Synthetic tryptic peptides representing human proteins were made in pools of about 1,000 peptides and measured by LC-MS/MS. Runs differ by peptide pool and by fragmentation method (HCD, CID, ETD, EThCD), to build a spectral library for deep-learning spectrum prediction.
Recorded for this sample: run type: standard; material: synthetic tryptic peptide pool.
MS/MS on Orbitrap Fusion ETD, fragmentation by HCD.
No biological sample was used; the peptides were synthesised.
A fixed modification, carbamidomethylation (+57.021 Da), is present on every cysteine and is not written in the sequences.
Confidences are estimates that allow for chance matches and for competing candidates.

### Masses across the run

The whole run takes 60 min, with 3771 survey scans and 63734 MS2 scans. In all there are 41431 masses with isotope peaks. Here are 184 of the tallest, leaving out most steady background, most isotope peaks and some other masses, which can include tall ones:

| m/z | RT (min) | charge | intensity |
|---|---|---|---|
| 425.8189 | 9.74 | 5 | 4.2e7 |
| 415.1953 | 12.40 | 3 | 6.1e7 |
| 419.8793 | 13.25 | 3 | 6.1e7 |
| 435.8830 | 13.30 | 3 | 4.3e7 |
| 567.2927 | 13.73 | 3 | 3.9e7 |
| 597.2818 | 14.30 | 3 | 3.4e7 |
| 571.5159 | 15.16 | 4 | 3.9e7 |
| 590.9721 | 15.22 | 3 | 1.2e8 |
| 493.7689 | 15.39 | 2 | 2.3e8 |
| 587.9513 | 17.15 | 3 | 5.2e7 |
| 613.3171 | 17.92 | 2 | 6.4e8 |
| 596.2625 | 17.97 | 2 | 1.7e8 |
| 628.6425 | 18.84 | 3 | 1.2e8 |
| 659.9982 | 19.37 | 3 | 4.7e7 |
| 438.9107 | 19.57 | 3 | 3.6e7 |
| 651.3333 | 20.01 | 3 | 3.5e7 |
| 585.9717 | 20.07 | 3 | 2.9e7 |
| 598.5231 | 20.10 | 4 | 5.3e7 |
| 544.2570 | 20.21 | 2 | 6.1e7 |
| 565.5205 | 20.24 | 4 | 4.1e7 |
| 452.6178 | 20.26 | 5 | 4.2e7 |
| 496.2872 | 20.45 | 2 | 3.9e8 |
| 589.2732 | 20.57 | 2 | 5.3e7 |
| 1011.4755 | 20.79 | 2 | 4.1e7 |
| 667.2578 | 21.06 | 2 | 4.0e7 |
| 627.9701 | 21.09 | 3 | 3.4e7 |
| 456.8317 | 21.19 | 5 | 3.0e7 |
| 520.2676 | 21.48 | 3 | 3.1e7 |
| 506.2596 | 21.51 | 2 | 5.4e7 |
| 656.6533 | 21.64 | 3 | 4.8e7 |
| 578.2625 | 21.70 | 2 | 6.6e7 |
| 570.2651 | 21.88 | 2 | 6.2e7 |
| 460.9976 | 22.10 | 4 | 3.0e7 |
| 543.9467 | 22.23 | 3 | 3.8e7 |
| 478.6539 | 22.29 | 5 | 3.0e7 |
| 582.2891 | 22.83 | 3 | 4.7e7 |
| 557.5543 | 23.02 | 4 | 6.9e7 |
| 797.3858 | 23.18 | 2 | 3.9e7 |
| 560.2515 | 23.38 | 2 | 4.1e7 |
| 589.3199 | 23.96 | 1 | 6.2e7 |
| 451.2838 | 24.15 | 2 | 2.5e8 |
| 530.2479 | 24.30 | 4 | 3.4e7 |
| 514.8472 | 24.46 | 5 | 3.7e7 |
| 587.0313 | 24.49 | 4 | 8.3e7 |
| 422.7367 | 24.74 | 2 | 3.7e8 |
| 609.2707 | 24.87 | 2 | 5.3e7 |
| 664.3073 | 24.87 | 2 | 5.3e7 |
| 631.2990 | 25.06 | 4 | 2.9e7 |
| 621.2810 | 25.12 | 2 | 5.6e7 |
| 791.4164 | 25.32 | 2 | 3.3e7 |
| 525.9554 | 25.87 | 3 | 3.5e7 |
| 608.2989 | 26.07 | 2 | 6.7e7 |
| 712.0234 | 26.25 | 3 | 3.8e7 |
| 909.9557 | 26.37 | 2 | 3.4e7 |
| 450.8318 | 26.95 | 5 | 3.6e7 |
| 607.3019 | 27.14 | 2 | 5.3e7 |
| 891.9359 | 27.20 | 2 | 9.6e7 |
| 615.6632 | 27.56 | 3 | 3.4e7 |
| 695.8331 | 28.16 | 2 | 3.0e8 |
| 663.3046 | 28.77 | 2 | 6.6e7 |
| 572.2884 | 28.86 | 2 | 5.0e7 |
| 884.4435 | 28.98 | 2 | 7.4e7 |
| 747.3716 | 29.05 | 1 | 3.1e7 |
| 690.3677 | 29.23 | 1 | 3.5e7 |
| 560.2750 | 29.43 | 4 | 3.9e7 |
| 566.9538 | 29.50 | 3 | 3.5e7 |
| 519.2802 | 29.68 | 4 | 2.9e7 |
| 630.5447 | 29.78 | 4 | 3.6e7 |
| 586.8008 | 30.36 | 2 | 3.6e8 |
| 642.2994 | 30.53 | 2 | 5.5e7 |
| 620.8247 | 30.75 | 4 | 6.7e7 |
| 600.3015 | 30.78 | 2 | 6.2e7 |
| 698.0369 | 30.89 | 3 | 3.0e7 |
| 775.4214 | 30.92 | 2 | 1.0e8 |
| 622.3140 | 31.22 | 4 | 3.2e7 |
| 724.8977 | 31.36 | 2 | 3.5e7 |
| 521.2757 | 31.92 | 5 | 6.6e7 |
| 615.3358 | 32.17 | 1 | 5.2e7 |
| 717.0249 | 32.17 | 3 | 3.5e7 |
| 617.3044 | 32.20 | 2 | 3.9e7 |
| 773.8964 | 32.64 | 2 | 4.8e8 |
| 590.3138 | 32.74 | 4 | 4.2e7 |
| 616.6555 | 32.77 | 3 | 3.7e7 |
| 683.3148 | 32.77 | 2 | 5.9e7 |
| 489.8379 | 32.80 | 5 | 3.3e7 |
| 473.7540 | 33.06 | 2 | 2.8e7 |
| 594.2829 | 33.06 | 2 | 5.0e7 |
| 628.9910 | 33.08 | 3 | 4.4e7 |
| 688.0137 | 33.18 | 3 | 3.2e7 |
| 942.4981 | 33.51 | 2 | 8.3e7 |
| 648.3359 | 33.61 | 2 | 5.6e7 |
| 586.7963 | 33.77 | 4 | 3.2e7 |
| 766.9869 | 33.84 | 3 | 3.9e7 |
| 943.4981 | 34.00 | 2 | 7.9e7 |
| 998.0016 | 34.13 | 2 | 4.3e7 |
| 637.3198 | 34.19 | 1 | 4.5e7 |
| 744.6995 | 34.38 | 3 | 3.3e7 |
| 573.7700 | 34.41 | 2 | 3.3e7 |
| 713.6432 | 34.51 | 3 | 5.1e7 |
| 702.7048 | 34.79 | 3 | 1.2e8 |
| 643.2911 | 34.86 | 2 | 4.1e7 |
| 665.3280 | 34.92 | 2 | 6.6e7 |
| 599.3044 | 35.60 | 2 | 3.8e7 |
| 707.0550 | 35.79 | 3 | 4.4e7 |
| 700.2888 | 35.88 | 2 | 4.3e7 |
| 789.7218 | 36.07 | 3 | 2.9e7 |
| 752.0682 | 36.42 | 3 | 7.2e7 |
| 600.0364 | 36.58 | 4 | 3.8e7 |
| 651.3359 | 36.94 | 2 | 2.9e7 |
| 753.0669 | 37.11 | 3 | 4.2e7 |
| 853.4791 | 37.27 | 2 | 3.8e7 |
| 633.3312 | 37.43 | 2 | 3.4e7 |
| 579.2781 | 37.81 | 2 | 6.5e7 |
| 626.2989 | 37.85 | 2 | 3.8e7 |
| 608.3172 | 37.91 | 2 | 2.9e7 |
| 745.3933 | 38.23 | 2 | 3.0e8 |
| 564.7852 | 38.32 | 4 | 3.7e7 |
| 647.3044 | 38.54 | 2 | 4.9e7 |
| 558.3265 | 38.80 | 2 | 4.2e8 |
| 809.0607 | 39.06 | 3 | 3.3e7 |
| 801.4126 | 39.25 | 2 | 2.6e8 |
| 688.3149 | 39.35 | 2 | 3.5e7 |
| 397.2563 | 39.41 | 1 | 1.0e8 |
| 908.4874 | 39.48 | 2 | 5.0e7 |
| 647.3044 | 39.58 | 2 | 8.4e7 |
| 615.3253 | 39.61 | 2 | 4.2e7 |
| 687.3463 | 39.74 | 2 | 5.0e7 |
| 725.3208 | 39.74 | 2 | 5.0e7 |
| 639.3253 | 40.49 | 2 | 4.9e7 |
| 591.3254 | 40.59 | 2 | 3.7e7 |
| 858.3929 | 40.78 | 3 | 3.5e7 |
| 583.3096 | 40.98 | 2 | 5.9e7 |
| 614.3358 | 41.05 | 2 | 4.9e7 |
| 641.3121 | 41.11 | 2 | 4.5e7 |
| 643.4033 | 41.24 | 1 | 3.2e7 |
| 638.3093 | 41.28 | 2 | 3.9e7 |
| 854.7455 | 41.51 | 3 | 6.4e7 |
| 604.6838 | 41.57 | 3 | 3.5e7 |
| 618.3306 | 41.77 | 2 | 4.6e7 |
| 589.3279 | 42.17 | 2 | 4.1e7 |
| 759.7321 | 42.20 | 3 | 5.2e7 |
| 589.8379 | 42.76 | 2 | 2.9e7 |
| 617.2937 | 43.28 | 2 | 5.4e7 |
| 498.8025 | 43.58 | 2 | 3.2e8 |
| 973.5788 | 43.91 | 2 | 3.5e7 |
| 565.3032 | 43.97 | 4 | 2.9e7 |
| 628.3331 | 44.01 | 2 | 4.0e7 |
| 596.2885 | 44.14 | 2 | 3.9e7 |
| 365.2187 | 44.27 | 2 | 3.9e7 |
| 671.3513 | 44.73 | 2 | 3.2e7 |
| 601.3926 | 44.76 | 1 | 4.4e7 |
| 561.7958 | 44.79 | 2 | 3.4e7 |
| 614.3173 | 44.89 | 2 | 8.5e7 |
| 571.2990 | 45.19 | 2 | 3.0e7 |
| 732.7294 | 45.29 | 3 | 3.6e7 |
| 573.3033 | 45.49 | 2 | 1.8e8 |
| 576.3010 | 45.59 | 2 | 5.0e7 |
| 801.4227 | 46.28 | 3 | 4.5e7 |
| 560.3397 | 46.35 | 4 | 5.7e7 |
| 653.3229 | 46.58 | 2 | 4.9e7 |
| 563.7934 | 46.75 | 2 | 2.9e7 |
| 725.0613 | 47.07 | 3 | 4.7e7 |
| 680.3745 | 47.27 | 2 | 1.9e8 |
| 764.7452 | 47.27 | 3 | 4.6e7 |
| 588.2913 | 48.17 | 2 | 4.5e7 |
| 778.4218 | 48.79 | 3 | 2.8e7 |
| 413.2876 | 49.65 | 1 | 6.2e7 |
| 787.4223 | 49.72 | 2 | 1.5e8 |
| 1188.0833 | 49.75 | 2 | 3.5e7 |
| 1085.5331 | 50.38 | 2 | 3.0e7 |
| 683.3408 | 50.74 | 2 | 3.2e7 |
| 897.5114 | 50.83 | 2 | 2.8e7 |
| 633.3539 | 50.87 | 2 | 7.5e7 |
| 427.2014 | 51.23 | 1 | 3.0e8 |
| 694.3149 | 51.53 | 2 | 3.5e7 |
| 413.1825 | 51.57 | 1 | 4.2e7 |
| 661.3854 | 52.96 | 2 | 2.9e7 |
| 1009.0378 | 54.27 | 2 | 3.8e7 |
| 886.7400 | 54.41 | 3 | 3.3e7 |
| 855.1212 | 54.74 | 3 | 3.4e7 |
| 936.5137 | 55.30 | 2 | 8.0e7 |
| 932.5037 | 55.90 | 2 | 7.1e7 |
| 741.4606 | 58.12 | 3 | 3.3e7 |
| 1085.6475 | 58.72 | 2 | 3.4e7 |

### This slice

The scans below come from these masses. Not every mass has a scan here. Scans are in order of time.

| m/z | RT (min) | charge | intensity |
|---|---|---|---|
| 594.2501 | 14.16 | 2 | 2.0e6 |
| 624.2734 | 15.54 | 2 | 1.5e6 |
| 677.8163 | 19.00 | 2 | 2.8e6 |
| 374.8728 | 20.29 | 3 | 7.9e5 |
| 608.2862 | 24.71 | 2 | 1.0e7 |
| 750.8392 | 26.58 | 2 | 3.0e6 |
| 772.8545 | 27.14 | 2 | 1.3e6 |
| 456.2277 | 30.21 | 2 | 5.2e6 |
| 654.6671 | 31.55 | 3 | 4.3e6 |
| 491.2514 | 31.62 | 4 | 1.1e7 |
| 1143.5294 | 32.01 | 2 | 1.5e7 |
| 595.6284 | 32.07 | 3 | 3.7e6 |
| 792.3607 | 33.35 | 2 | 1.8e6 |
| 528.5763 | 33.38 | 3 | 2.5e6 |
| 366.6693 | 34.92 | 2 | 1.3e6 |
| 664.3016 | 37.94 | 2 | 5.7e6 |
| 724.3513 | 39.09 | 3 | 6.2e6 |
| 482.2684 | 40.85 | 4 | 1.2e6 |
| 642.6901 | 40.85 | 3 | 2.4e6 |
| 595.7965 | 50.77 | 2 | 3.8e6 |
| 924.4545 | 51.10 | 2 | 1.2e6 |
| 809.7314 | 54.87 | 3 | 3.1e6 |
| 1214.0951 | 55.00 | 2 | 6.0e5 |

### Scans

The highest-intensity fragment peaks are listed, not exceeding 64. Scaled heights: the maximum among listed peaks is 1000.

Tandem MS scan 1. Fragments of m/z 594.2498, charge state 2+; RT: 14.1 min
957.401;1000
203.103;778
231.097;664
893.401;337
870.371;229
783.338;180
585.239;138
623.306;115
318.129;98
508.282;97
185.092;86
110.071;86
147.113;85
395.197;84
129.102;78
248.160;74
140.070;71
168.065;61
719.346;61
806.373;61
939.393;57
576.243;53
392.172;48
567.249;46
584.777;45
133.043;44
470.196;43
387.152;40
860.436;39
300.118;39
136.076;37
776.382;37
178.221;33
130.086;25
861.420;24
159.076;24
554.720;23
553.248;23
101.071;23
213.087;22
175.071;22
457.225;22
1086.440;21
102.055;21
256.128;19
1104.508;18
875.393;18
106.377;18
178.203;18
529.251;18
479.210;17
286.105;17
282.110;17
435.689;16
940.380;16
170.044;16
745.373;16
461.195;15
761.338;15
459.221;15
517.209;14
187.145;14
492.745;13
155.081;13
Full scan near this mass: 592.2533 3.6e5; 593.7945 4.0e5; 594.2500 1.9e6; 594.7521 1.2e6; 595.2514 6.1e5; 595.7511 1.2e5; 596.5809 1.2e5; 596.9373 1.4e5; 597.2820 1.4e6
Fragment assignments:
y(1) 147.11
y(2) 248.16
y(3) 395.20
y(4) 508.28
y(5) 623.31
y(6) 783.34
y(6)++ 392.17
y(7) 870.37
y(7)++ 435.69
y(8) 957.40
y(9) 1086.44
b(2) 231.10
b(3) 318.13
y(1)-H2O 129.10
y(1)-NH3 130.09
y(6)-CH4SO 719.35
y(7)-CH4SO 806.37
y(8)-CH4SO 893.40
y(8)-H2O 939.39
y(8)-NH3 940.38
y(8)-H2O++ 470.20
b(2)-H2O 213.09
b(3)-H2O 300.12
b(4)-H2O 387.15
a(2) 203.10
precursor-H2O++ 585.24
internal SS 175.07
immonium E 102.06
immonium C(cam) 133.04
Best match: TESSCDLM(+15.99)TK
Confidence: secure

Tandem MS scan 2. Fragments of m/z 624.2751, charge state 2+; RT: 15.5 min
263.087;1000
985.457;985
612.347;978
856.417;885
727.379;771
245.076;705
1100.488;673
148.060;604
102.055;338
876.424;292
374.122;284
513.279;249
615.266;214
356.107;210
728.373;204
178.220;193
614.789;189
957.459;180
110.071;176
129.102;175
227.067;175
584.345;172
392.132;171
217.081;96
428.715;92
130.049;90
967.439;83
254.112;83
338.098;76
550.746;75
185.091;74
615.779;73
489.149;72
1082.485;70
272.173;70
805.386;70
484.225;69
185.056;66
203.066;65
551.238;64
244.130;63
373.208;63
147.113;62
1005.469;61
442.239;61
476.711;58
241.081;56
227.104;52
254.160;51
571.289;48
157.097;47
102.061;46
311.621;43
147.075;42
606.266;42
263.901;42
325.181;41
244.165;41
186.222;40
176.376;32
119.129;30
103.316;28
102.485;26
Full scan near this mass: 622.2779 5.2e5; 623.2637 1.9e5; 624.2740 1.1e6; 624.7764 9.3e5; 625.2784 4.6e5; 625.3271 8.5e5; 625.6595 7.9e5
Fragment assignments:
y(1) 148.06
y(2) 263.09
y(3) 392.13
b(2) 254.16
b(4) 442.24
b(5) 513.28
b(6) 612.35
b(7) 727.38
b(8) 856.42
b(8)++ 428.72
b(9) 985.46
b(10) 1100.49
b(10)++ 550.75
y(1)-H2O 130.05
y(2)-H2O 245.08
y(3)-H2O 374.12
b(9)-H2O 967.44
b(9)-H2O++ 484.23
b(10)-H2O 1082.49
a(6) 584.35
a(9) 957.46
precursor-H2O++ 615.27
internal PS-CO 157.10
internal PS 185.09
internal DEED 489.15
immonium E 102.06
b(7) iso1 728.37
Best match: RPSTAVDEEDE
Confidence: secure

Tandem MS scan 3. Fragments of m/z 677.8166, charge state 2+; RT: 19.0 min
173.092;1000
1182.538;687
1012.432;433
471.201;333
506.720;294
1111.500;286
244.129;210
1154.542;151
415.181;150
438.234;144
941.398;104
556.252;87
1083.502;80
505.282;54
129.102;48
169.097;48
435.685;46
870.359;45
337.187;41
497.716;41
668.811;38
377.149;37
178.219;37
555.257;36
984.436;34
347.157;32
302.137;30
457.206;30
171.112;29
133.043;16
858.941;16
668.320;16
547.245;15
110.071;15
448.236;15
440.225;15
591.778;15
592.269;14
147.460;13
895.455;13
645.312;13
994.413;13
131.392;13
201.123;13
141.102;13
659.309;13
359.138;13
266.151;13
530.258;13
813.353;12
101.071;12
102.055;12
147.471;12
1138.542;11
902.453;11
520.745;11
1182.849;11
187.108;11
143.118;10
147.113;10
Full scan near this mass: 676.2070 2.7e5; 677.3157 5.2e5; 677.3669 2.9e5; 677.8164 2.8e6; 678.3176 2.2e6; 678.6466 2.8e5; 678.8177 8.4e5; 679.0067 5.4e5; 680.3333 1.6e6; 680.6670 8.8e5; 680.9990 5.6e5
Fragment assignments:
y(2) 173.09
y(3) 244.13
b(4) 440.23
b(5) 555.26
b(8) 870.36
b(8)++ 435.69
b(9) 941.40
b(9)++ 471.20
b(10) 1012.43
b(10)++ 506.72
b(11) 1111.50
b(11)++ 556.25
b(12) 1182.54
b(12)++ 591.78
b(10)-H2O++ 497.72
b(11)-H2O++ 547.25
a(10) 984.44
a(11) 1083.50
a(12) 1154.54
precursor-H2O++ 668.81
internal AP-CO 141.10
internal AV-CO 143.12
internal AP 169.10
internal AV 171.11
immonium E 102.06
b(12)++ iso1 592.27
Best match: ARPDDEEGAAVAPG
Confidence: secure

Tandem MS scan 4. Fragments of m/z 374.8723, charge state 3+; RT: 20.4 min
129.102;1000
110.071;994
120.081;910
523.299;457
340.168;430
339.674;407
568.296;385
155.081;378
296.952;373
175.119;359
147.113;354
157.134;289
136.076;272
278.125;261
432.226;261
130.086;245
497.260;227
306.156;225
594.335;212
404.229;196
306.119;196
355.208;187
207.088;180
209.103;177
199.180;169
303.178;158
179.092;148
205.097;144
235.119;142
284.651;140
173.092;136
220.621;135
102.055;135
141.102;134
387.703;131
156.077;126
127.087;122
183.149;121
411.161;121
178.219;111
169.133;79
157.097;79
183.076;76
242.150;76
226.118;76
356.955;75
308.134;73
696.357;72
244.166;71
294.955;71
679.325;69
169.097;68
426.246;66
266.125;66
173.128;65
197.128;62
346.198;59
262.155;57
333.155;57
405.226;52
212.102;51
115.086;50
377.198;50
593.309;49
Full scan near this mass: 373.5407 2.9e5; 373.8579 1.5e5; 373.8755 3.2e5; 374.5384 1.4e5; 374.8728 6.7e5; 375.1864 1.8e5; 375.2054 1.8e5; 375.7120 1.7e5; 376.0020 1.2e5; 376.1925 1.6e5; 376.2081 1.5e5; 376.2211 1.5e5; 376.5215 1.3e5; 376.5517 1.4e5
Fragment assignments:
y(1) 175.12
y(3) 303.18
y(4)++ 220.62
y(5) 497.26
y(6) 568.30
y(6)++ 284.65
y(7) 696.36
y(8)++ 405.23
y(7)-NH3 679.33
y(7)-NH3++ 340.17
b(2)-H2O 183.08
a(1) 102.06
a(2) 173.09
internal AGH 266.13
immonium H 110.07
Best match: EALLQAGHAGR
Confidence: secure

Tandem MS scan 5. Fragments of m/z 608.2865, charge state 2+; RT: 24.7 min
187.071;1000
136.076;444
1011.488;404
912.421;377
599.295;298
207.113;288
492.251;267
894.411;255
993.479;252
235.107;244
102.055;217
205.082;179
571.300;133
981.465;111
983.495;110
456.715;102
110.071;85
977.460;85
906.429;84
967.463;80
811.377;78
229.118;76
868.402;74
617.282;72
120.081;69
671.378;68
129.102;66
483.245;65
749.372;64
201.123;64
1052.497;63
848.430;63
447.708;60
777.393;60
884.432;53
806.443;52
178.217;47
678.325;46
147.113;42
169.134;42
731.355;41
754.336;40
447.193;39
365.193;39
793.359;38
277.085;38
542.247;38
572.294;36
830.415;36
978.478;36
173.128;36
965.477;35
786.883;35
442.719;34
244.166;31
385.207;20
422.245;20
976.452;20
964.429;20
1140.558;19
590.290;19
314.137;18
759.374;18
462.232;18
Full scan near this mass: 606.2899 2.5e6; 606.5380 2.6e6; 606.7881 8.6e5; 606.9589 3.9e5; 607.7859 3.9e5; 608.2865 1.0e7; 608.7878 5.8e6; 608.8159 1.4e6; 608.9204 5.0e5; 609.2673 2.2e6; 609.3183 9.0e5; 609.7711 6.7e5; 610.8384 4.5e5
Fragment assignments:
y(2) 205.08
y(6) 617.28
y(7) 754.34
y(9) 981.47
y(10) 1052.50
b(2) 235.11
b(4) 462.23
b(5) 599.30
b(7) 811.38
b(8) 912.42
b(8)++ 456.72
b(9) 1011.49
y(2)-H2O 187.07
y(9)-NH3 964.43
b(6)-H2O 678.33
b(7)-H2O 793.36
b(8)-H2O 894.41
b(8)-H2O++ 447.71
b(9)-H2O 993.48
a(2) 207.11
a(5) 571.30
a(8) 884.43
a(9) 983.50
internal TV-CO 173.13
internal TV 201.12
internal VE 229.12
internal PDT 314.14
internal LNH 365.19
internal PDTVE 542.25
immonium E 102.06
immonium H 110.07
immonium Y 136.08
a(5) iso1 572.29
Best match: YALNHPDTVEG
Confidence: secure

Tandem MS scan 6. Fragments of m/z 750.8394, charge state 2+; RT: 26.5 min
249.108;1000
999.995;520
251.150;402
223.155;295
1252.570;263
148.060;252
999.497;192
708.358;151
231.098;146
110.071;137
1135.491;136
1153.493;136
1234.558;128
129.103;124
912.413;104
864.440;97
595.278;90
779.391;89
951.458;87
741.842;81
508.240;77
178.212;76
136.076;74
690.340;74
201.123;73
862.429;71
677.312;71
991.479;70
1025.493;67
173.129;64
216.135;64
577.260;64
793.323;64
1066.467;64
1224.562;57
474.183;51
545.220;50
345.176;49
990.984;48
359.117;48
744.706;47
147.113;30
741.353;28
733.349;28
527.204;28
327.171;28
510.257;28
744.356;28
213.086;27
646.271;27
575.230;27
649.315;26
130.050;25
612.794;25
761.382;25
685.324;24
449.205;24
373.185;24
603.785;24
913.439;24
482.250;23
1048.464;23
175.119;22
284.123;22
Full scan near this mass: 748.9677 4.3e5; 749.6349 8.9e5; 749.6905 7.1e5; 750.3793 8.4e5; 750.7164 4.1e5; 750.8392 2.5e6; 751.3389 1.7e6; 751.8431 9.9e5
Fragment assignments:
y(1) 148.06
y(2) 249.11
y(8) 793.32
b(2) 216.14
b(3) 345.18
b(4) 508.24
b(5) 595.28
b(6) 708.36
b(7) 779.39
b(9) 951.46
b(10) 1066.47
b(11) 1153.49
b(11)++ 577.26
b(12) 1252.57
b(13)++ 677.31
y(1)-H2O 130.05
y(2)-H2O 231.10
b(3)-H2O 327.17
b(6)-H2O 690.34
b(7)-H2O 761.38
b(10)-H2O 1048.46
b(11)-H2O 1135.49
b(12)-H2O 1234.56
a(12) 1224.56
precursor-H2O++ 741.84
internal SI-CO 173.13
internal SI 201.12
internal AGDD 359.12
immonium Y 136.08
Best match: SKEYSIAGDDSVTE
Confidence: secure

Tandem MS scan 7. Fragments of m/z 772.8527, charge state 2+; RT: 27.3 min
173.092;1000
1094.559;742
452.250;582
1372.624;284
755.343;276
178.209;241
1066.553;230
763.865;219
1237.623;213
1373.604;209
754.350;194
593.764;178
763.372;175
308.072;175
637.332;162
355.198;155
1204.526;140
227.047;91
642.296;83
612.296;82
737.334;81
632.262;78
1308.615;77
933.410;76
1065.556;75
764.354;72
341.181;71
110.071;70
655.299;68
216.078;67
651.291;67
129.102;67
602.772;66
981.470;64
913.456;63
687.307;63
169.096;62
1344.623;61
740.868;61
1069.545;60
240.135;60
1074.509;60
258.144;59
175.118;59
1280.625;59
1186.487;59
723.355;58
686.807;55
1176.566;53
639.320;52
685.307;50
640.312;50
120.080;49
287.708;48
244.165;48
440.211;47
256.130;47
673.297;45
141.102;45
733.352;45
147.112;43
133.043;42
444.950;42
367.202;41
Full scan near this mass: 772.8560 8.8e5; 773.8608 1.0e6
Fragment assignments:
y(2) 173.09
y(4) 341.18
y(7) 612.30
y(10) 913.46
y(11) 1069.55
y(13) 1237.62
b(2) 308.07
b(5) 632.26
b(8) 933.41
b(11) 1204.53
b(11)++ 602.77
b(12)++ 651.29
b(13) 1372.62
b(13)++ 686.81
b(11)-H2O 1186.49
b(11)-H2O++ 593.76
b(12)-H2O++ 642.30
b(13)-CH4SO 1308.62
a(1) 133.04
a(13) 1344.62
precursor-H2O++ 763.87
precursor-NH3++ 764.35
internal SPA 256.13
internal PSSPA 440.21
immonium F 120.08
b(13)++ iso1 687.31
Best match: CM(+15.99)PARPGFPSSPAPG
Confidence: secure

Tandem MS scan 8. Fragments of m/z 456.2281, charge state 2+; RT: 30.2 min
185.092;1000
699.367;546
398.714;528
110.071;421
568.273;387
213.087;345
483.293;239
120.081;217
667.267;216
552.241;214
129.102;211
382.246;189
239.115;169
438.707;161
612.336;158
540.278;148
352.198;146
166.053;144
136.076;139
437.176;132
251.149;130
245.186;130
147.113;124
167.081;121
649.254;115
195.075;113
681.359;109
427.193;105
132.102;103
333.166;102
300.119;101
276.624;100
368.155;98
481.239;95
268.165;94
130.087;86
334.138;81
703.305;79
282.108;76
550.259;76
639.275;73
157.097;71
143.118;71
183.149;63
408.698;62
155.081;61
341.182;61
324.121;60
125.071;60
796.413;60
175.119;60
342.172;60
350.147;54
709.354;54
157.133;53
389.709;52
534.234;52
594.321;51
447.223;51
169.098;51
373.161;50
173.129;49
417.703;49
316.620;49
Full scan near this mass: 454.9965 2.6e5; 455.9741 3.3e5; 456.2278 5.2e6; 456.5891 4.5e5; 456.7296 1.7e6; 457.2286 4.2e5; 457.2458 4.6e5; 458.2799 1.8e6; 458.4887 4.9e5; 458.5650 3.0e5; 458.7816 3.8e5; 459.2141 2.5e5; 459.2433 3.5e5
Fragment assignments:
y(1) 132.10
y(2) 245.19
y(3) 382.25
y(4) 483.29
y(5) 612.34
y(6) 699.37
y(7) 796.41
y(7)++ 398.71
b(2) 213.09
b(3) 300.12
b(6) 667.27
b(6)++ 334.14
y(5)-H2O 594.32
y(6)-H2O 681.36
y(6)-H2O++ 341.18
y(7)-H2O++ 389.71
b(2)-H2O 195.08
b(3)-H2O 282.11
b(6)-H2O 649.25
a(2) 185.09
a(6) 639.28
precursor-H2O++ 447.22
internal TH 239.12
internal HI 251.15
internal ETH-H2O 350.15
internal THI 352.20
internal ETH 368.16
internal ETHI 481.24
internal PSETH 552.24
immonium H 110.07
Best match: DPSETHIL
Confidence: secure

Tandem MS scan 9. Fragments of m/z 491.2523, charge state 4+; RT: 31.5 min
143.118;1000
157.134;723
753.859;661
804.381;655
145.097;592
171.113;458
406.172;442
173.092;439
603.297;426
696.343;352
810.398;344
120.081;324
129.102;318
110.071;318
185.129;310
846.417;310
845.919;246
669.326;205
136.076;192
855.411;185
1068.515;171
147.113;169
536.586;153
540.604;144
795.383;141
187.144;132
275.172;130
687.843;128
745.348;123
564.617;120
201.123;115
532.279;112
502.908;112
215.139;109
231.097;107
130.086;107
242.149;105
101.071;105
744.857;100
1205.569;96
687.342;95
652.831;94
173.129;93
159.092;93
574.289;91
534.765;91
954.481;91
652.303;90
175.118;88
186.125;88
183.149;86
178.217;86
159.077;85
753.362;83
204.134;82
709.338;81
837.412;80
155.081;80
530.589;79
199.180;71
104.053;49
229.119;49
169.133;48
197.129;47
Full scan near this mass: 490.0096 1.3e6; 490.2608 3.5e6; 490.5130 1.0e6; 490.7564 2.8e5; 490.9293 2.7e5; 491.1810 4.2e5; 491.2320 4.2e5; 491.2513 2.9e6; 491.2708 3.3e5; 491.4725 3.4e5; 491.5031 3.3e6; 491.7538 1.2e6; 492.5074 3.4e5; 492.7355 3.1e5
Fragment assignments:
y(1) 147.11
y(2) 204.13
y(3) 275.17
y(5) 532.28
y(6) 669.33
y(7) 855.41
y(8) 954.48
y(9) 1068.52
y(9)++ 534.77
y(10) 1205.57
y(10)++ 603.30
y(11)++ 652.83
y(12)++ 696.34
y(13)++ 753.86
y(13)+++ 502.91
y(14)++ 804.38
y(14)+++ 536.59
y(15)+++ 574.29
b(2) 171.11
b(3) 242.15
y(1)-H2O 129.10
y(1)-NH3 130.09
y(2)-H2O 186.13
y(6)-NH3 652.30
y(12)-H2O++ 687.34
y(13)-H2O++ 744.86
y(13)-NH3++ 745.35
y(14)-H2O++ 795.38
a(2) 143.12
internal AL-CO 157.13
internal AL 185.13
internal LT-CO 187.14
internal LT-H2O 197.13
internal LT 215.14
immonium Q 101.07
immonium H 110.07
immonium W 159.09
y(12)-H2O++ iso1 687.84
Best match: AVALTDSVHNVWHQEAGK
Confidence: secure

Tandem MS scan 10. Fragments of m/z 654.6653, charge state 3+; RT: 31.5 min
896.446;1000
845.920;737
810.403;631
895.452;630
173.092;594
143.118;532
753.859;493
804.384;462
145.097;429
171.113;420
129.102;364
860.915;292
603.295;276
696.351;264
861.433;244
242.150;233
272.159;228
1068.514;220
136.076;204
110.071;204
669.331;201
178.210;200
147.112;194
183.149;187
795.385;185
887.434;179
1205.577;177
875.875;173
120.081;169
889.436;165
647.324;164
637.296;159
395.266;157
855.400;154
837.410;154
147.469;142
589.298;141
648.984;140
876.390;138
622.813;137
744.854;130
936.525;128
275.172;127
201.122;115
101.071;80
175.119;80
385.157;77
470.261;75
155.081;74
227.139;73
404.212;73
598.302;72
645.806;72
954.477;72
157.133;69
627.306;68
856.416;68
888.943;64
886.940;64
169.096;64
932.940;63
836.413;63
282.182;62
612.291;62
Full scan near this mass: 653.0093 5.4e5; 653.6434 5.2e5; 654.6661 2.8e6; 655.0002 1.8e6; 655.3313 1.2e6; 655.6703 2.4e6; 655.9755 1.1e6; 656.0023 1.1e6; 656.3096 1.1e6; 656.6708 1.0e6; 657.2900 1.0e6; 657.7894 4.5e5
Same neutral mass as scan 9, at another charge and at about the same time. Shared peaks include scan 9's y(7), y(8), y(9), y(10), y(10)++, y(12)++, y(13)++ and y(14)++.
Fragment assignments:
y(1) 147.11
y(3) 275.17
y(4) 404.21
y(6) 669.33
y(7) 855.40
y(8) 954.48
y(9) 1068.51
y(10) 1205.58
y(10)++ 603.30
y(12)++ 696.35
y(13)++ 753.86
y(14)++ 804.38
y(15)++ 860.92
y(16)++ 896.45
b(2) 171.11
b(3) 242.15
b(12)++ 647.32
y(1)-H2O 129.10
y(7)-H2O 837.41
y(13)-H2O++ 744.85
y(14)-H2O++ 795.39
y(16)-H2O++ 887.43
a(2) 143.12
precursor-NH3+++ 648.98
immonium Q 101.07
immonium H 110.07
y(7) iso1 856.42
Best match: AVALTDSVHNVWHQEAGK
Confidence: secure

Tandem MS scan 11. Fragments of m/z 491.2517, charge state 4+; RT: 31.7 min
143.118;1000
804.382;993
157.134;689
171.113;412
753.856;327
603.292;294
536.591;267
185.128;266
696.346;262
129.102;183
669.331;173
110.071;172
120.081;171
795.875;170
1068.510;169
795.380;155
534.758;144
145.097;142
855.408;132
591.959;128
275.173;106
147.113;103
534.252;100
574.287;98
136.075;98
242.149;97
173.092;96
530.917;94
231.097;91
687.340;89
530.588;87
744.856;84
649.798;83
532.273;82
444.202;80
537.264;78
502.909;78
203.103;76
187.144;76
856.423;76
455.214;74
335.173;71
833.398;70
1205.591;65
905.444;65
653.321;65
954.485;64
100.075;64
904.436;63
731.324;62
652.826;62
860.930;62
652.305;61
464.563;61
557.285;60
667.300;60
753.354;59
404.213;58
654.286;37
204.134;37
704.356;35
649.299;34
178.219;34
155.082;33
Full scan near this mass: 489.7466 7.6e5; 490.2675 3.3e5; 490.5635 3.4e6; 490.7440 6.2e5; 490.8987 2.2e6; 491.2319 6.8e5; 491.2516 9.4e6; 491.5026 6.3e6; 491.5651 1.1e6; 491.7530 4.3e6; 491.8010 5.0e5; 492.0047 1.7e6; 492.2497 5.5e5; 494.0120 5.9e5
The same precursor as scan 9 and at about the same time. The peaks in common include that scan's y(10)++, y(11)++, y(12)++, y(13)++, y(13)+++, y(14)++, y(14)+++ and y(15)+++.
Fragment assignments:
y(1) 147.11
y(2) 204.13
y(3) 275.17
y(4) 404.21
y(5) 532.27
y(6) 669.33
y(6)++ 335.17
y(7) 855.41
y(8) 954.49
y(9) 1068.51
y(9)++ 534.76
y(10) 1205.59
y(10)++ 603.29
y(11)++ 652.83
y(12)++ 696.35
y(12)+++ 464.56
y(13)++ 753.86
y(13)+++ 502.91
y(14)++ 804.38
y(14)+++ 536.59
y(15)++ 860.93
y(15)+++ 574.29
b(2) 171.11
b(3) 242.15
y(1)-H2O 129.10
y(6)-NH3 652.31
y(12)-H2O++ 687.34
y(13)-H2O++ 744.86
y(14)-H2O++ 795.38
y(14)-NH3++ 795.88
a(2) 143.12
internal AL-CO 157.13
internal AL 185.13
internal HNVW 537.26
immonium H 110.07
y(11)++ iso1 653.32
y(7) iso1 856.42
Best match: AVALTDSVHNVWHQEAGK
Confidence: secure

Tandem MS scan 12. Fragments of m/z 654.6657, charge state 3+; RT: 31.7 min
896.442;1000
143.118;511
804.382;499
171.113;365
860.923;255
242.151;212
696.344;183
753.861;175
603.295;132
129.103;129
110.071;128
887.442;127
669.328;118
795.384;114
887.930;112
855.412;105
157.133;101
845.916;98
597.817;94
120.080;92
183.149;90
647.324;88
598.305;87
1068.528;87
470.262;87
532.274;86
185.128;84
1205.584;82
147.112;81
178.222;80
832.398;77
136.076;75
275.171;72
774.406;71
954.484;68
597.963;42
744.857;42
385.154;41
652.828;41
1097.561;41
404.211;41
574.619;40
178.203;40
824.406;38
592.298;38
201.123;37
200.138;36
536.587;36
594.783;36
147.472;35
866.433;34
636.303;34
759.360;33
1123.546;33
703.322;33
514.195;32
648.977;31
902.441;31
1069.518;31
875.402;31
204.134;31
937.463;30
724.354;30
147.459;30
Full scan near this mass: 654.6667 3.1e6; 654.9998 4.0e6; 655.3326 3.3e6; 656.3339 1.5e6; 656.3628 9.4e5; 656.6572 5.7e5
The same precursor as scan 10 and at about the same time. Shared peaks include scan 10's y(9), y(10), y(10)++, y(12)++, y(13)++, y(14)++, y(15)++ and y(16)++.
Fragment assignments:
y(1) 147.11
y(2) 204.13
y(3) 275.17
y(4) 404.21
y(5) 532.27
y(6) 669.33
y(7) 855.41
y(8) 954.48
y(9) 1068.53
y(10) 1205.58
y(10)++ 603.30
y(11)++ 652.83
y(12)++ 696.34
y(13)++ 753.86
y(14)++ 804.38
y(15)++ 860.92
y(16)++ 896.44
y(16)+++ 597.96
b(2) 171.11
b(3) 242.15
b(12)++ 647.32
y(1)-H2O 129.10
y(8)-NH3 937.46
y(10)-NH3++ 594.78
y(13)-H2O++ 744.86
y(14)-H2O++ 795.38
y(16)-H2O++ 887.44
y(16)-NH3++ 887.93
a(2) 143.12
internal AL-CO 157.13
internal AL 185.13
immonium H 110.07
y(16)+++ iso1 598.31
y(9) iso1 1069.52
Best match: AVALTDSVHNVWHQEAGK
Confidence: secure

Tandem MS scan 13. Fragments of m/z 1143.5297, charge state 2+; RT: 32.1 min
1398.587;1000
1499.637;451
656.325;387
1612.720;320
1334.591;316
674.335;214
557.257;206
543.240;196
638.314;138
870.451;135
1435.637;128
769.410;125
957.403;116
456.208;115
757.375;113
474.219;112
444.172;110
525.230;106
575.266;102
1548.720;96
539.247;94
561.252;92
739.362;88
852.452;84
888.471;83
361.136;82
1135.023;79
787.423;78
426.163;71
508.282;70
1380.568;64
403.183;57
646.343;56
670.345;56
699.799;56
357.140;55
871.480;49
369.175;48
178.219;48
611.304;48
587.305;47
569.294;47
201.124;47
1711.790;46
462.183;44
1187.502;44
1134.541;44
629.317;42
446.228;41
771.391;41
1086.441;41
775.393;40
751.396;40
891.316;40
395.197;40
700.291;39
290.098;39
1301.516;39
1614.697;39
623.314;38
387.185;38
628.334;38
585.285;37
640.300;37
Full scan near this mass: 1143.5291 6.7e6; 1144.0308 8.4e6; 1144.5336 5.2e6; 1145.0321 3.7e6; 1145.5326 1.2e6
Compared with scan 1, this peptide measures about 1098.56 Da heavier. Shared peaks include scan 1's y(3), y(4), y(5), y(8) and y(9).
Fragment assignments:
y(3) 395.20
y(4) 508.28
y(5) 623.31
y(8) 957.40
y(9) 1086.44
y(10) 1187.50
y(12) 1398.59
y(12)++ 699.80
y(13) 1499.64
y(14) 1612.72
y(15) 1711.79
b(2) 201.12
b(4) 403.18
b(5) 474.22
b(6) 575.27
b(7) 674.34
b(8) 787.42
b(9) 888.47
y(12)-CH4SO 1334.59
y(12)-H2O 1380.57
y(13)-CH4SO 1435.64
y(14)-CH4SO 1548.72
b(5)-H2O 456.21
b(6)-H2O 557.26
b(7)-H2O 656.33
b(8)-H2O 769.41
b(9)-H2O 870.45
a(5) 446.23
a(7) 646.34
precursor-NH3++ 1135.02
internal SSD 290.10
internal SSDA 361.14
internal DATV 387.19
y(12)++ iso1 700.29
Best match: LSSDATVLTPNTESSCDLM(+15.99)TK
Confidence: secure

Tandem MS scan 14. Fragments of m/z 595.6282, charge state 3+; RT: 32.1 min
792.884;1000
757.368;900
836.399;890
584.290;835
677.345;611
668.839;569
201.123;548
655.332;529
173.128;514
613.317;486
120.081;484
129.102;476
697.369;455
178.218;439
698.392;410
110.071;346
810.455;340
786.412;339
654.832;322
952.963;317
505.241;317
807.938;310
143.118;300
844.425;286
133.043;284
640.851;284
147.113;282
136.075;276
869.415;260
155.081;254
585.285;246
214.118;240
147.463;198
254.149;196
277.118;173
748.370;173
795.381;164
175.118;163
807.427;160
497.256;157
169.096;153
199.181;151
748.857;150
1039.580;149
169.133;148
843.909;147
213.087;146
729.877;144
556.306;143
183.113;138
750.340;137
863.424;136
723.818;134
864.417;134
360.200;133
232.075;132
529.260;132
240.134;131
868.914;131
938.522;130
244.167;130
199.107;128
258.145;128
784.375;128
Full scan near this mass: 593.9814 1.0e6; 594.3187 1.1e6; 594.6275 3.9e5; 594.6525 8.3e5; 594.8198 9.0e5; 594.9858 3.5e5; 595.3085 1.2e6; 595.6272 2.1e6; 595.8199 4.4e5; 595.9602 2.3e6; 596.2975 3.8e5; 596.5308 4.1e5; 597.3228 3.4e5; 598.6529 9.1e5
Fragment assignments:
y(1) 175.12
y(3) 360.20
y(4) 497.26
y(5) 584.29
y(6) 697.37
y(7) 810.46
y(8) 938.52
y(9) 1039.58
y(11)++ 613.32
y(12)++ 677.35
y(13)++ 757.37
y(13)+++ 505.24
y(14)++ 792.88
y(15)++ 836.40
b(2) 201.12
y(12)-NH3++ 668.84
y(13)-H2O++ 748.37
y(13)-NH3++ 748.86
y(14)-NH3++ 784.38
b(2)-H2O 183.11
b(3)-H2O 254.15
a(2) 173.13
a(3) 244.17
internal AC 232.08
immonium H 110.07
immonium C(cam) 133.04
y(5) iso1 585.29
Best match: LSACQDATQLLSHGQR
Confidence: secure

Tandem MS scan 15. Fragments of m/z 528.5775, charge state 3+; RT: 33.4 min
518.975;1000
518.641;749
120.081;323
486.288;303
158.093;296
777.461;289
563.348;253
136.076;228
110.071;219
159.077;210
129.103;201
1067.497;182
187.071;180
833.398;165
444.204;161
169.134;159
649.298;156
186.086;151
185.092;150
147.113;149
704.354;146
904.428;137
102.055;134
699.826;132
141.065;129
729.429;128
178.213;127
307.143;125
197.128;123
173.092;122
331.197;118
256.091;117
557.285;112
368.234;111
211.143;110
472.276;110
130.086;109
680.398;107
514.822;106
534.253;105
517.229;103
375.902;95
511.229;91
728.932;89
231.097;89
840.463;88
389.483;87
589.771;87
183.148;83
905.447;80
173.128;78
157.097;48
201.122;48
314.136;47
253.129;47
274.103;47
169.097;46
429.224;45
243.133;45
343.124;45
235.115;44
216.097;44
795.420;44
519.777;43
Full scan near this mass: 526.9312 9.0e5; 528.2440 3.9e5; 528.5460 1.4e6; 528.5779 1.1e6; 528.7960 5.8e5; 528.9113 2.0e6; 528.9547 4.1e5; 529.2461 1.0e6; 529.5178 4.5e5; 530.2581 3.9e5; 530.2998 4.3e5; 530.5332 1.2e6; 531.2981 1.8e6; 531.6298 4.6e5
Fragment assignments:
y(1) 147.11
y(2) 307.14
y(3) 444.20
y(4) 557.29
y(5) 704.35
y(6) 833.40
y(7) 904.43
y(8) 1067.50
y(8)++ 534.25
y(10)++ 649.30
y(11)++ 699.83
b(2) 186.09
b(5) 517.23
y(1)-H2O 129.10
y(1)-NH3 130.09
y(9)-H2O++ 589.77
a(2) 158.09
immonium E 102.06
immonium H 110.07
immonium F 120.08
immonium Y 136.08
Best match: NATTEYAEFLHCK
Confidence: secure

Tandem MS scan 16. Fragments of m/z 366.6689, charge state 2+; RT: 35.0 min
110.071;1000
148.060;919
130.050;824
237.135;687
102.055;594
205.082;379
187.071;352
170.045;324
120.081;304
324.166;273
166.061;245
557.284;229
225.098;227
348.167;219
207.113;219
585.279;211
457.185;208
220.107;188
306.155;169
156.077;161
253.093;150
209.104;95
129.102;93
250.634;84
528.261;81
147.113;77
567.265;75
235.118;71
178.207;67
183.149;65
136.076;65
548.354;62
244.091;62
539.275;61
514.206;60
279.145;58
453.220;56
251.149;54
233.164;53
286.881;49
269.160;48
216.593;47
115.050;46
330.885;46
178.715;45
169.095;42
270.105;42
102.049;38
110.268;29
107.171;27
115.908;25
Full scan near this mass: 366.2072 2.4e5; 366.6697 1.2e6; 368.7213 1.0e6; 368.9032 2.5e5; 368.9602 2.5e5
Fragment assignments:
y(1) 148.06
y(2) 205.08
b(2) 237.14
b(3) 324.17
b(5) 528.26
b(6) 585.28
y(1)-H2O 130.05
y(2)-H2O 187.07
y(3)-H2O 244.09
b(3)-H2O 306.16
b(6)-H2O 567.27
a(6) 557.28
internal GG 115.05
internal HS 225.10
immonium E 102.06
immonium H 110.07
immonium F 120.08
Best match: VHSFGGE
Confidence: secure

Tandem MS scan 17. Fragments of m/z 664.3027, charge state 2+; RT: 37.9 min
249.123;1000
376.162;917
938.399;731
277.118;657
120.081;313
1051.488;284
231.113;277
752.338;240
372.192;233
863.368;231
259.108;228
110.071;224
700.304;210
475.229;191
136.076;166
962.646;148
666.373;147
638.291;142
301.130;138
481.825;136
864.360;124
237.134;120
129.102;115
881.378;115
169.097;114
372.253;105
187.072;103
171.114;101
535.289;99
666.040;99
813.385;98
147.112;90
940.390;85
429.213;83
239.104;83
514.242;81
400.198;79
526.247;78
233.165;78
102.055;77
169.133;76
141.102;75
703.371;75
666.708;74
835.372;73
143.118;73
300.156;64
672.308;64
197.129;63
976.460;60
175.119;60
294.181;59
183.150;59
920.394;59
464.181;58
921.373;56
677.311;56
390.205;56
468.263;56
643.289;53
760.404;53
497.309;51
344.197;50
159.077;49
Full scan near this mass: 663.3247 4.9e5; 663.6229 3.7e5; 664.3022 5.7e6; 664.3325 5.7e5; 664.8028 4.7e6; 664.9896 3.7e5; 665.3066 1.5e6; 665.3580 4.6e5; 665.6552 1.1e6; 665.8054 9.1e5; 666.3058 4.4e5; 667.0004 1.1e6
Fragment assignments:
y(2) 239.10
y(3) 376.16
y(4) 475.23
y(5) 638.29
y(6) 752.34
y(7) 881.38
y(8) 938.40
y(9) 1051.49
y(9)++ 526.25
b(2) 277.12
b(3) 390.21
y(7)-H2O 863.37
y(7)-NH3 864.36
y(8)-H2O 920.39
y(8)-NH3 921.37
b(2)-H2O 259.11
b(3)-H2O 372.19
b(4)-H2O 429.21
b(6)-H2O 672.31
b(7)-H2O 835.37
a(1) 102.06
a(2) 249.12
internal LG-CO 143.12
internal GE-CO 159.08
internal LG 171.11
internal GE 187.07
internal VH 237.13
internal LGE 300.16
internal HY 301.13
internal YVH 400.20
internal GENY 464.18
internal NYVH 514.24
immonium H 110.07
immonium F 120.08
immonium Y 136.08
Best match: EFLGENYVHYG
Confidence: secure

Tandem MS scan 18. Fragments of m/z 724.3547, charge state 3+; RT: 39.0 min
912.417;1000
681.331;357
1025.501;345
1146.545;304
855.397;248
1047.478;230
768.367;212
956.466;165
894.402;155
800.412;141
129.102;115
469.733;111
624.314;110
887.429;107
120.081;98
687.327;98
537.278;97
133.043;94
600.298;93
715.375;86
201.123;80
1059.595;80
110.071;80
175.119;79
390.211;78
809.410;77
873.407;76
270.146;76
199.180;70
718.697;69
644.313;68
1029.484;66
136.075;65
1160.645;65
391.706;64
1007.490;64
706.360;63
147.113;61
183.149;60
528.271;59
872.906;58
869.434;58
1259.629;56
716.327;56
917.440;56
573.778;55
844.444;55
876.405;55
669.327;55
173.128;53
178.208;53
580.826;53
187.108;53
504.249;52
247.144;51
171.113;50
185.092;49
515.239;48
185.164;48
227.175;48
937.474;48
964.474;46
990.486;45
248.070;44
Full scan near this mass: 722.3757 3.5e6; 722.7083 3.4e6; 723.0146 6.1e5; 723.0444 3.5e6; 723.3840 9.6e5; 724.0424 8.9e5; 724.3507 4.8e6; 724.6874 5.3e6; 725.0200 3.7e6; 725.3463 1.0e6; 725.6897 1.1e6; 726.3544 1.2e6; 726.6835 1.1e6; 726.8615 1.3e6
Fragment assignments:
y(1) 175.12
y(3) 390.21
y(4) 537.28
y(5) 624.31
y(6) 681.33
y(7) 768.37
y(8) 855.40
y(9) 912.42
y(10) 1025.50
b(5) 600.30
b(6) 687.33
b(7) 800.41
b(9) 1047.48
b(10) 1146.55
b(10)++ 573.78
b(11) 1259.63
y(9)-H2O 894.40
y(10)-H2O 1007.49
y(10)-H2O++ 504.25
b(6)-H2O 669.33
b(7)-H2O++ 391.71
b(8)-H2O 869.43
b(9)-H2O++ 515.24
internal IG 171.11
internal LS-CO 173.13
internal LS 201.12
internal SC 248.07
immonium F 120.08
immonium C(cam) 133.04
Best match: KEDNLSLSCVIGSSGSFSQR
Confidence: secure

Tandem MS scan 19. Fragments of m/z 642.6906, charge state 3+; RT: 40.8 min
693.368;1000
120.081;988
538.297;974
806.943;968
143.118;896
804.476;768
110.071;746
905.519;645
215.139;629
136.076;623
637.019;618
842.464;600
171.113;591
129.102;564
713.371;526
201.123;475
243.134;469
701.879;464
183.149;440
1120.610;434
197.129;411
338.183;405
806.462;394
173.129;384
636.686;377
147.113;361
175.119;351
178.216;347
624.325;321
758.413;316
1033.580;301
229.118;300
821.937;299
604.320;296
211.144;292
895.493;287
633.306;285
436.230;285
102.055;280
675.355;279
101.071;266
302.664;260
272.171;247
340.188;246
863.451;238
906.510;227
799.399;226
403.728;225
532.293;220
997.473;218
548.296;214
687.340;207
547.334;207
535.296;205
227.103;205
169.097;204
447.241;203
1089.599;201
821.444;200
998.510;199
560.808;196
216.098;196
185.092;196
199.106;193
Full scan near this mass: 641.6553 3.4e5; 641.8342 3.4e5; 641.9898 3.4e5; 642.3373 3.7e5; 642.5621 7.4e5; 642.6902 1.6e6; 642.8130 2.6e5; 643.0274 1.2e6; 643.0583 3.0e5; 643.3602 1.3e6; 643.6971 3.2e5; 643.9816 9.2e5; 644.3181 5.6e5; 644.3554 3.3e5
Fragment assignments:
y(1) 175.12
y(2) 272.17
y(4) 547.33
y(7) 804.48
y(8) 905.52
y(9) 1033.58
y(10) 1120.61
y(10)++ 560.81
b(5) 436.23
b(6) 535.30
b(8) 693.37
b(9)++ 403.73
b(10)++ 447.24
b(7)-H2O 604.32
b(7)-H2O++ 302.66
b(8)-H2O 675.36
b(8)-H2O++ 338.18
precursor-H2O+++ 636.69
precursor-NH3+++ 637.02
immonium Q 101.07
immonium H 110.07
immonium F 120.08
y(8) iso1 906.51
Best match: HGGAIVSALSQTGSLFKPR
Confidence: secure

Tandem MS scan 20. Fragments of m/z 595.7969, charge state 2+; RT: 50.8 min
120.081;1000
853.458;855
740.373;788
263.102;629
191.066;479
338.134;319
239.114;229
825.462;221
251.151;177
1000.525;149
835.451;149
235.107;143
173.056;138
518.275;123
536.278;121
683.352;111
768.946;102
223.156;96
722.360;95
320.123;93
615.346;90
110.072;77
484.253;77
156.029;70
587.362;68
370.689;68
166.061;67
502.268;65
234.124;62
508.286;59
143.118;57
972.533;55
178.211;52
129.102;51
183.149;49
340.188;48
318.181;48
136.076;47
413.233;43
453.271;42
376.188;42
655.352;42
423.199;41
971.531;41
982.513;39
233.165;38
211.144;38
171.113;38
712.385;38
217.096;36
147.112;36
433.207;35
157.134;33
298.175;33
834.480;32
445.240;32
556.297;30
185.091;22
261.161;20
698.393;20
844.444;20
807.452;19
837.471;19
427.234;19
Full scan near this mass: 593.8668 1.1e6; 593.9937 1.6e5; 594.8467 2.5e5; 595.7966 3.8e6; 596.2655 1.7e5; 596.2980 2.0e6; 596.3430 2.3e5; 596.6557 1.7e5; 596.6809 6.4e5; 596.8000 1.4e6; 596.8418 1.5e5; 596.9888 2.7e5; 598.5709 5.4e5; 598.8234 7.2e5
Fragment assignments:
y(2) 191.07
y(3) 338.13
b(2) 239.11
b(4) 423.20
b(5) 536.28
b(6) 683.35
b(7) 740.37
b(7)++ 370.69
b(8) 853.46
b(8)++ 427.23
b(9) 1000.53
y(2)-H2O 173.06
y(3)-H2O 320.12
y(4)-H2O 433.21
b(5)-H2O 518.28
b(7)-H2O 722.36
b(8)-H2O 835.45
b(9)-H2O 982.51
a(5) 508.29
a(6) 655.35
a(7) 712.39
a(8) 825.46
a(9) 972.53
internal GI-CO 143.12
internal GI 171.11
internal PS 185.09
internal IF-CO 233.17
internal FD-CO 235.11
internal IF 261.16
internal FD 263.10
internal PSI 298.18
internal IFG 318.18
internal IFD 376.19
internal PSIF 445.24
internal PSIFG 502.27
internal PSIFGI 615.35
immonium H 110.07
immonium F 120.08
Best match: THPSIFGIFDG
Confidence: secure

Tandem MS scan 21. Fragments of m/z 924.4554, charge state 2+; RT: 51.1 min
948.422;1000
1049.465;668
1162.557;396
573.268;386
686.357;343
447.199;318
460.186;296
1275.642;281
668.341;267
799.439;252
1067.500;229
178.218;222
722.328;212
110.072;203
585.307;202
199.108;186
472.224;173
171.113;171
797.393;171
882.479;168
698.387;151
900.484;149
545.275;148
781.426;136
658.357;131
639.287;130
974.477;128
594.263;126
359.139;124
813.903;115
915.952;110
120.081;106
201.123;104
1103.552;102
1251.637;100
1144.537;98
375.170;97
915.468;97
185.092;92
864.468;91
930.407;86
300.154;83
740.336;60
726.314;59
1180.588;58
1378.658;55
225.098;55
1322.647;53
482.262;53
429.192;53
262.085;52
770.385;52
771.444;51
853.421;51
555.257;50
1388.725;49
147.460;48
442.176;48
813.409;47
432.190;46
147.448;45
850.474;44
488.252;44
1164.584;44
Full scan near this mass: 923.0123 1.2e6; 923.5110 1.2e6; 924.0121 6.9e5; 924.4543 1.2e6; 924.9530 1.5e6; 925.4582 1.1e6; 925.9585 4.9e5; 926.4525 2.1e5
Fragment assignments:
y(4) 447.20
y(5) 594.26
y(7) 722.33
y(9) 948.42
y(10) 1049.47
y(11) 1162.56
y(12) 1275.64
y(13) 1388.73
b(2) 199.11
b(3) 300.15
b(4) 460.19
b(5) 573.27
b(6) 686.36
b(7) 799.44
b(8) 900.48
b(15)++ 813.41
y(4)-H2O 429.19
y(9)-H2O 930.41
y(11)-H2O 1144.54
b(4)-H2O 442.18
b(5)-H2O 555.26
b(6)-H2O 668.34
b(7)-H2O 781.43
b(8)-H2O 882.48
a(2) 171.11
a(4) 432.19
a(5) 545.28
a(6) 658.36
a(7) 771.44
precursor-NH3++ 915.95
internal HS 225.10
internal TC 262.09
internal PTC 359.14
internal TCL 375.17
internal PTCL 472.22
internal TCLL 488.25
internal PTCLL 585.31
internal PEGAFH 639.29
internal PTCLLL 698.39
immonium H 110.07
immonium F 120.08
Best match: TPTCLLLTPEGAFHSFG
Confidence: secure

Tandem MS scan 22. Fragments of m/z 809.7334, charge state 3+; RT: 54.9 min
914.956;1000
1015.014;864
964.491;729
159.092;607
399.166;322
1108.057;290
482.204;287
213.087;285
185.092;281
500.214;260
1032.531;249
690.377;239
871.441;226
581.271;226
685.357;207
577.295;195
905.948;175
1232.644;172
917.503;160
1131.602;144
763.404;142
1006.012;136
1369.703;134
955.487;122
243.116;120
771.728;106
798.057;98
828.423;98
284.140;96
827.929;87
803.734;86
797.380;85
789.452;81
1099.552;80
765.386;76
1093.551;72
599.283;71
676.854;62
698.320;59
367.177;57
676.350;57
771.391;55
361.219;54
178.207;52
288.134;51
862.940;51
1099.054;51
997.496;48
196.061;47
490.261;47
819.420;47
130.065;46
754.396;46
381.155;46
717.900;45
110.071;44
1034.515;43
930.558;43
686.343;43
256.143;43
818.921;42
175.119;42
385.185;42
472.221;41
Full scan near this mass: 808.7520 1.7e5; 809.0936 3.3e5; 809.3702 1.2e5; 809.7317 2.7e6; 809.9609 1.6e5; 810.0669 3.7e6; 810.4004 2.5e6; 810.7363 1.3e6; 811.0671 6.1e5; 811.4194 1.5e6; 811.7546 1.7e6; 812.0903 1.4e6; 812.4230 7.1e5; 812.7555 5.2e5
Fragment assignments:
y(1) 175.12
y(3) 361.22
y(4) 490.26
y(5) 577.30
y(6) 690.38
y(7) 789.45
y(8) 917.50
y(9) 1032.53
y(10) 1131.60
y(11) 1232.64
y(12) 1369.70
y(12)++ 685.36
y(14)++ 763.40
y(15)++ 827.93
y(16)++ 871.44
y(17)++ 914.96
y(18)++ 964.49
y(19)++ 1015.01
y(20)++ 1108.06
y(21)+++ 771.39
b(2) 213.09
b(3) 399.17
b(4) 500.21
b(5) 599.28
y(12)-H2O++ 676.35
y(14)-H2O++ 754.40
y(15)-H2O++ 818.92
y(17)-H2O++ 905.95
y(18)-H2O++ 955.49
y(19)-H2O++ 1006.01
y(20)-H2O++ 1099.05
b(3)-H2O 381.16
b(4)-H2O 482.20
b(5)-H2O 581.27
a(2) 185.09
a(4) 472.22
precursor-H2O+++ 803.73
internal PW-CO 256.14
internal PW 284.14
internal WT 288.13
internal PWT-H2O 367.18
internal PWT 385.19
immonium H 110.07
immonium W 159.09
y(12)-H2O++ iso1 676.85
y(21)+++ iso1 771.73
y(15)-H2O++ iso1 819.42
y(15)++ iso1 828.42
y(20)-H2O++ iso1 1099.55
Best match: DPWTVSSEGVHTVDQVLSEVSR
Confidence: secure

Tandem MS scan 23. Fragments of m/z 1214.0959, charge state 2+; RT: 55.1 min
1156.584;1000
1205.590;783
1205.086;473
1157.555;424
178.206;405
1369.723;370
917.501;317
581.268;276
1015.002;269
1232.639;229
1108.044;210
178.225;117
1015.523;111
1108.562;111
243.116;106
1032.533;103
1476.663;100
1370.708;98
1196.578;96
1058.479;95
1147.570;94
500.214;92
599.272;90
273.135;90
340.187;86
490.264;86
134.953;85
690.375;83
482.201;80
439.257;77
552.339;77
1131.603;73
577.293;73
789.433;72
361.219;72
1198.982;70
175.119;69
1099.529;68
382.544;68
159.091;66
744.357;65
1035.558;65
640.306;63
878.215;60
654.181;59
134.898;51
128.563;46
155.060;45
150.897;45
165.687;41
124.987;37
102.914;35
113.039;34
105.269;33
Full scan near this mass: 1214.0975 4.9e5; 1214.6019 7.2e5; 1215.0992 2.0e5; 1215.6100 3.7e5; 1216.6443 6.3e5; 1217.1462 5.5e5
The same neutral mass as scan 22, in a different charge state and at about the same time. Recurring here: that scan's y(7), y(8), y(9), y(10), y(11), y(12), y(19)++ and y(20)++.
Fragment assignments:
y(1) 175.12
y(3) 361.22
y(4) 490.26
y(5) 577.29
y(6) 690.38
y(7) 789.43
y(8) 917.50
y(9) 1032.53
y(10) 1131.60
y(11) 1232.64
y(12) 1369.72
y(19)++ 1015.00
y(20)++ 1108.04
y(21)++ 1156.58
b(4) 500.21
b(5) 599.27
b(10) 1058.48
y(9)-NH3 1015.52
y(20)-NH3++ 1099.53
y(21)-H2O++ 1147.57
b(4)-H2O 482.20
b(5)-H2O 581.27
precursor-H2O++ 1205.09
precursor-NH3++ 1205.59
immonium W 159.09
y(20)++ iso1 1108.56
y(12) iso1 1370.71
Best match: DPWTVSSEGVHTVDQVLSEVSR
Confidence: secure

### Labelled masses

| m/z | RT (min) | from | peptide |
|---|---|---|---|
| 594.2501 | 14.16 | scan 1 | TESSCDLM(+15.99)TK |
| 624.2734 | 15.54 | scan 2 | RPSTAVDEEDE |
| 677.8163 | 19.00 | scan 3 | ARPDDEEGAAVAPG |
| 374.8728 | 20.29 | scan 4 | EALLQAGHAGR |
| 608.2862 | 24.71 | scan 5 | YALNHPDTVEG |
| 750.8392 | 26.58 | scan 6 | SKEYSIAGDDSVTE |
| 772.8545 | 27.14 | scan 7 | CM(+15.99)PARPGFPSSPAPG |
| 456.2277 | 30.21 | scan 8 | DPSETHIL |
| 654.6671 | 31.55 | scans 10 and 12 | AVALTDSVHNVWHQEAGK |
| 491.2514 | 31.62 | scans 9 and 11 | AVALTDSVHNVWHQEAGK |
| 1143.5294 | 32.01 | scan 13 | LSSDATVLTPNTESSCDLM(+15.99)TK |
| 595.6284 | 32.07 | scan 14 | LSACQDATQLLSHGQR |
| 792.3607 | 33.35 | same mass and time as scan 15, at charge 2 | NATTEYAEFLHCK |
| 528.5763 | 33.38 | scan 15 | NATTEYAEFLHCK |
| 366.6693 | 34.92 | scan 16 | VHSFGGE |
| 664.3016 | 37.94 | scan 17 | EFLGENYVHYG |
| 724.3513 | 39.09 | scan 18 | KEDNLSLSCVIGSSGSFSQR |
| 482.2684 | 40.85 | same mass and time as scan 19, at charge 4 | HGGAIVSALSQTGSLFKPR |
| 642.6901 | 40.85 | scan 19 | HGGAIVSALSQTGSLFKPR |
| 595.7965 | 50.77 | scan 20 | THPSIFGIFDG |
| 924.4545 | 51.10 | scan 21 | TPTCLLLTPEGAFHSFG |
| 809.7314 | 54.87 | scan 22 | DPWTVSSEGVHTVDQVLSEVSR |
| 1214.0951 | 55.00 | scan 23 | DPWTVSSEGVHTVDQVLSEVSR |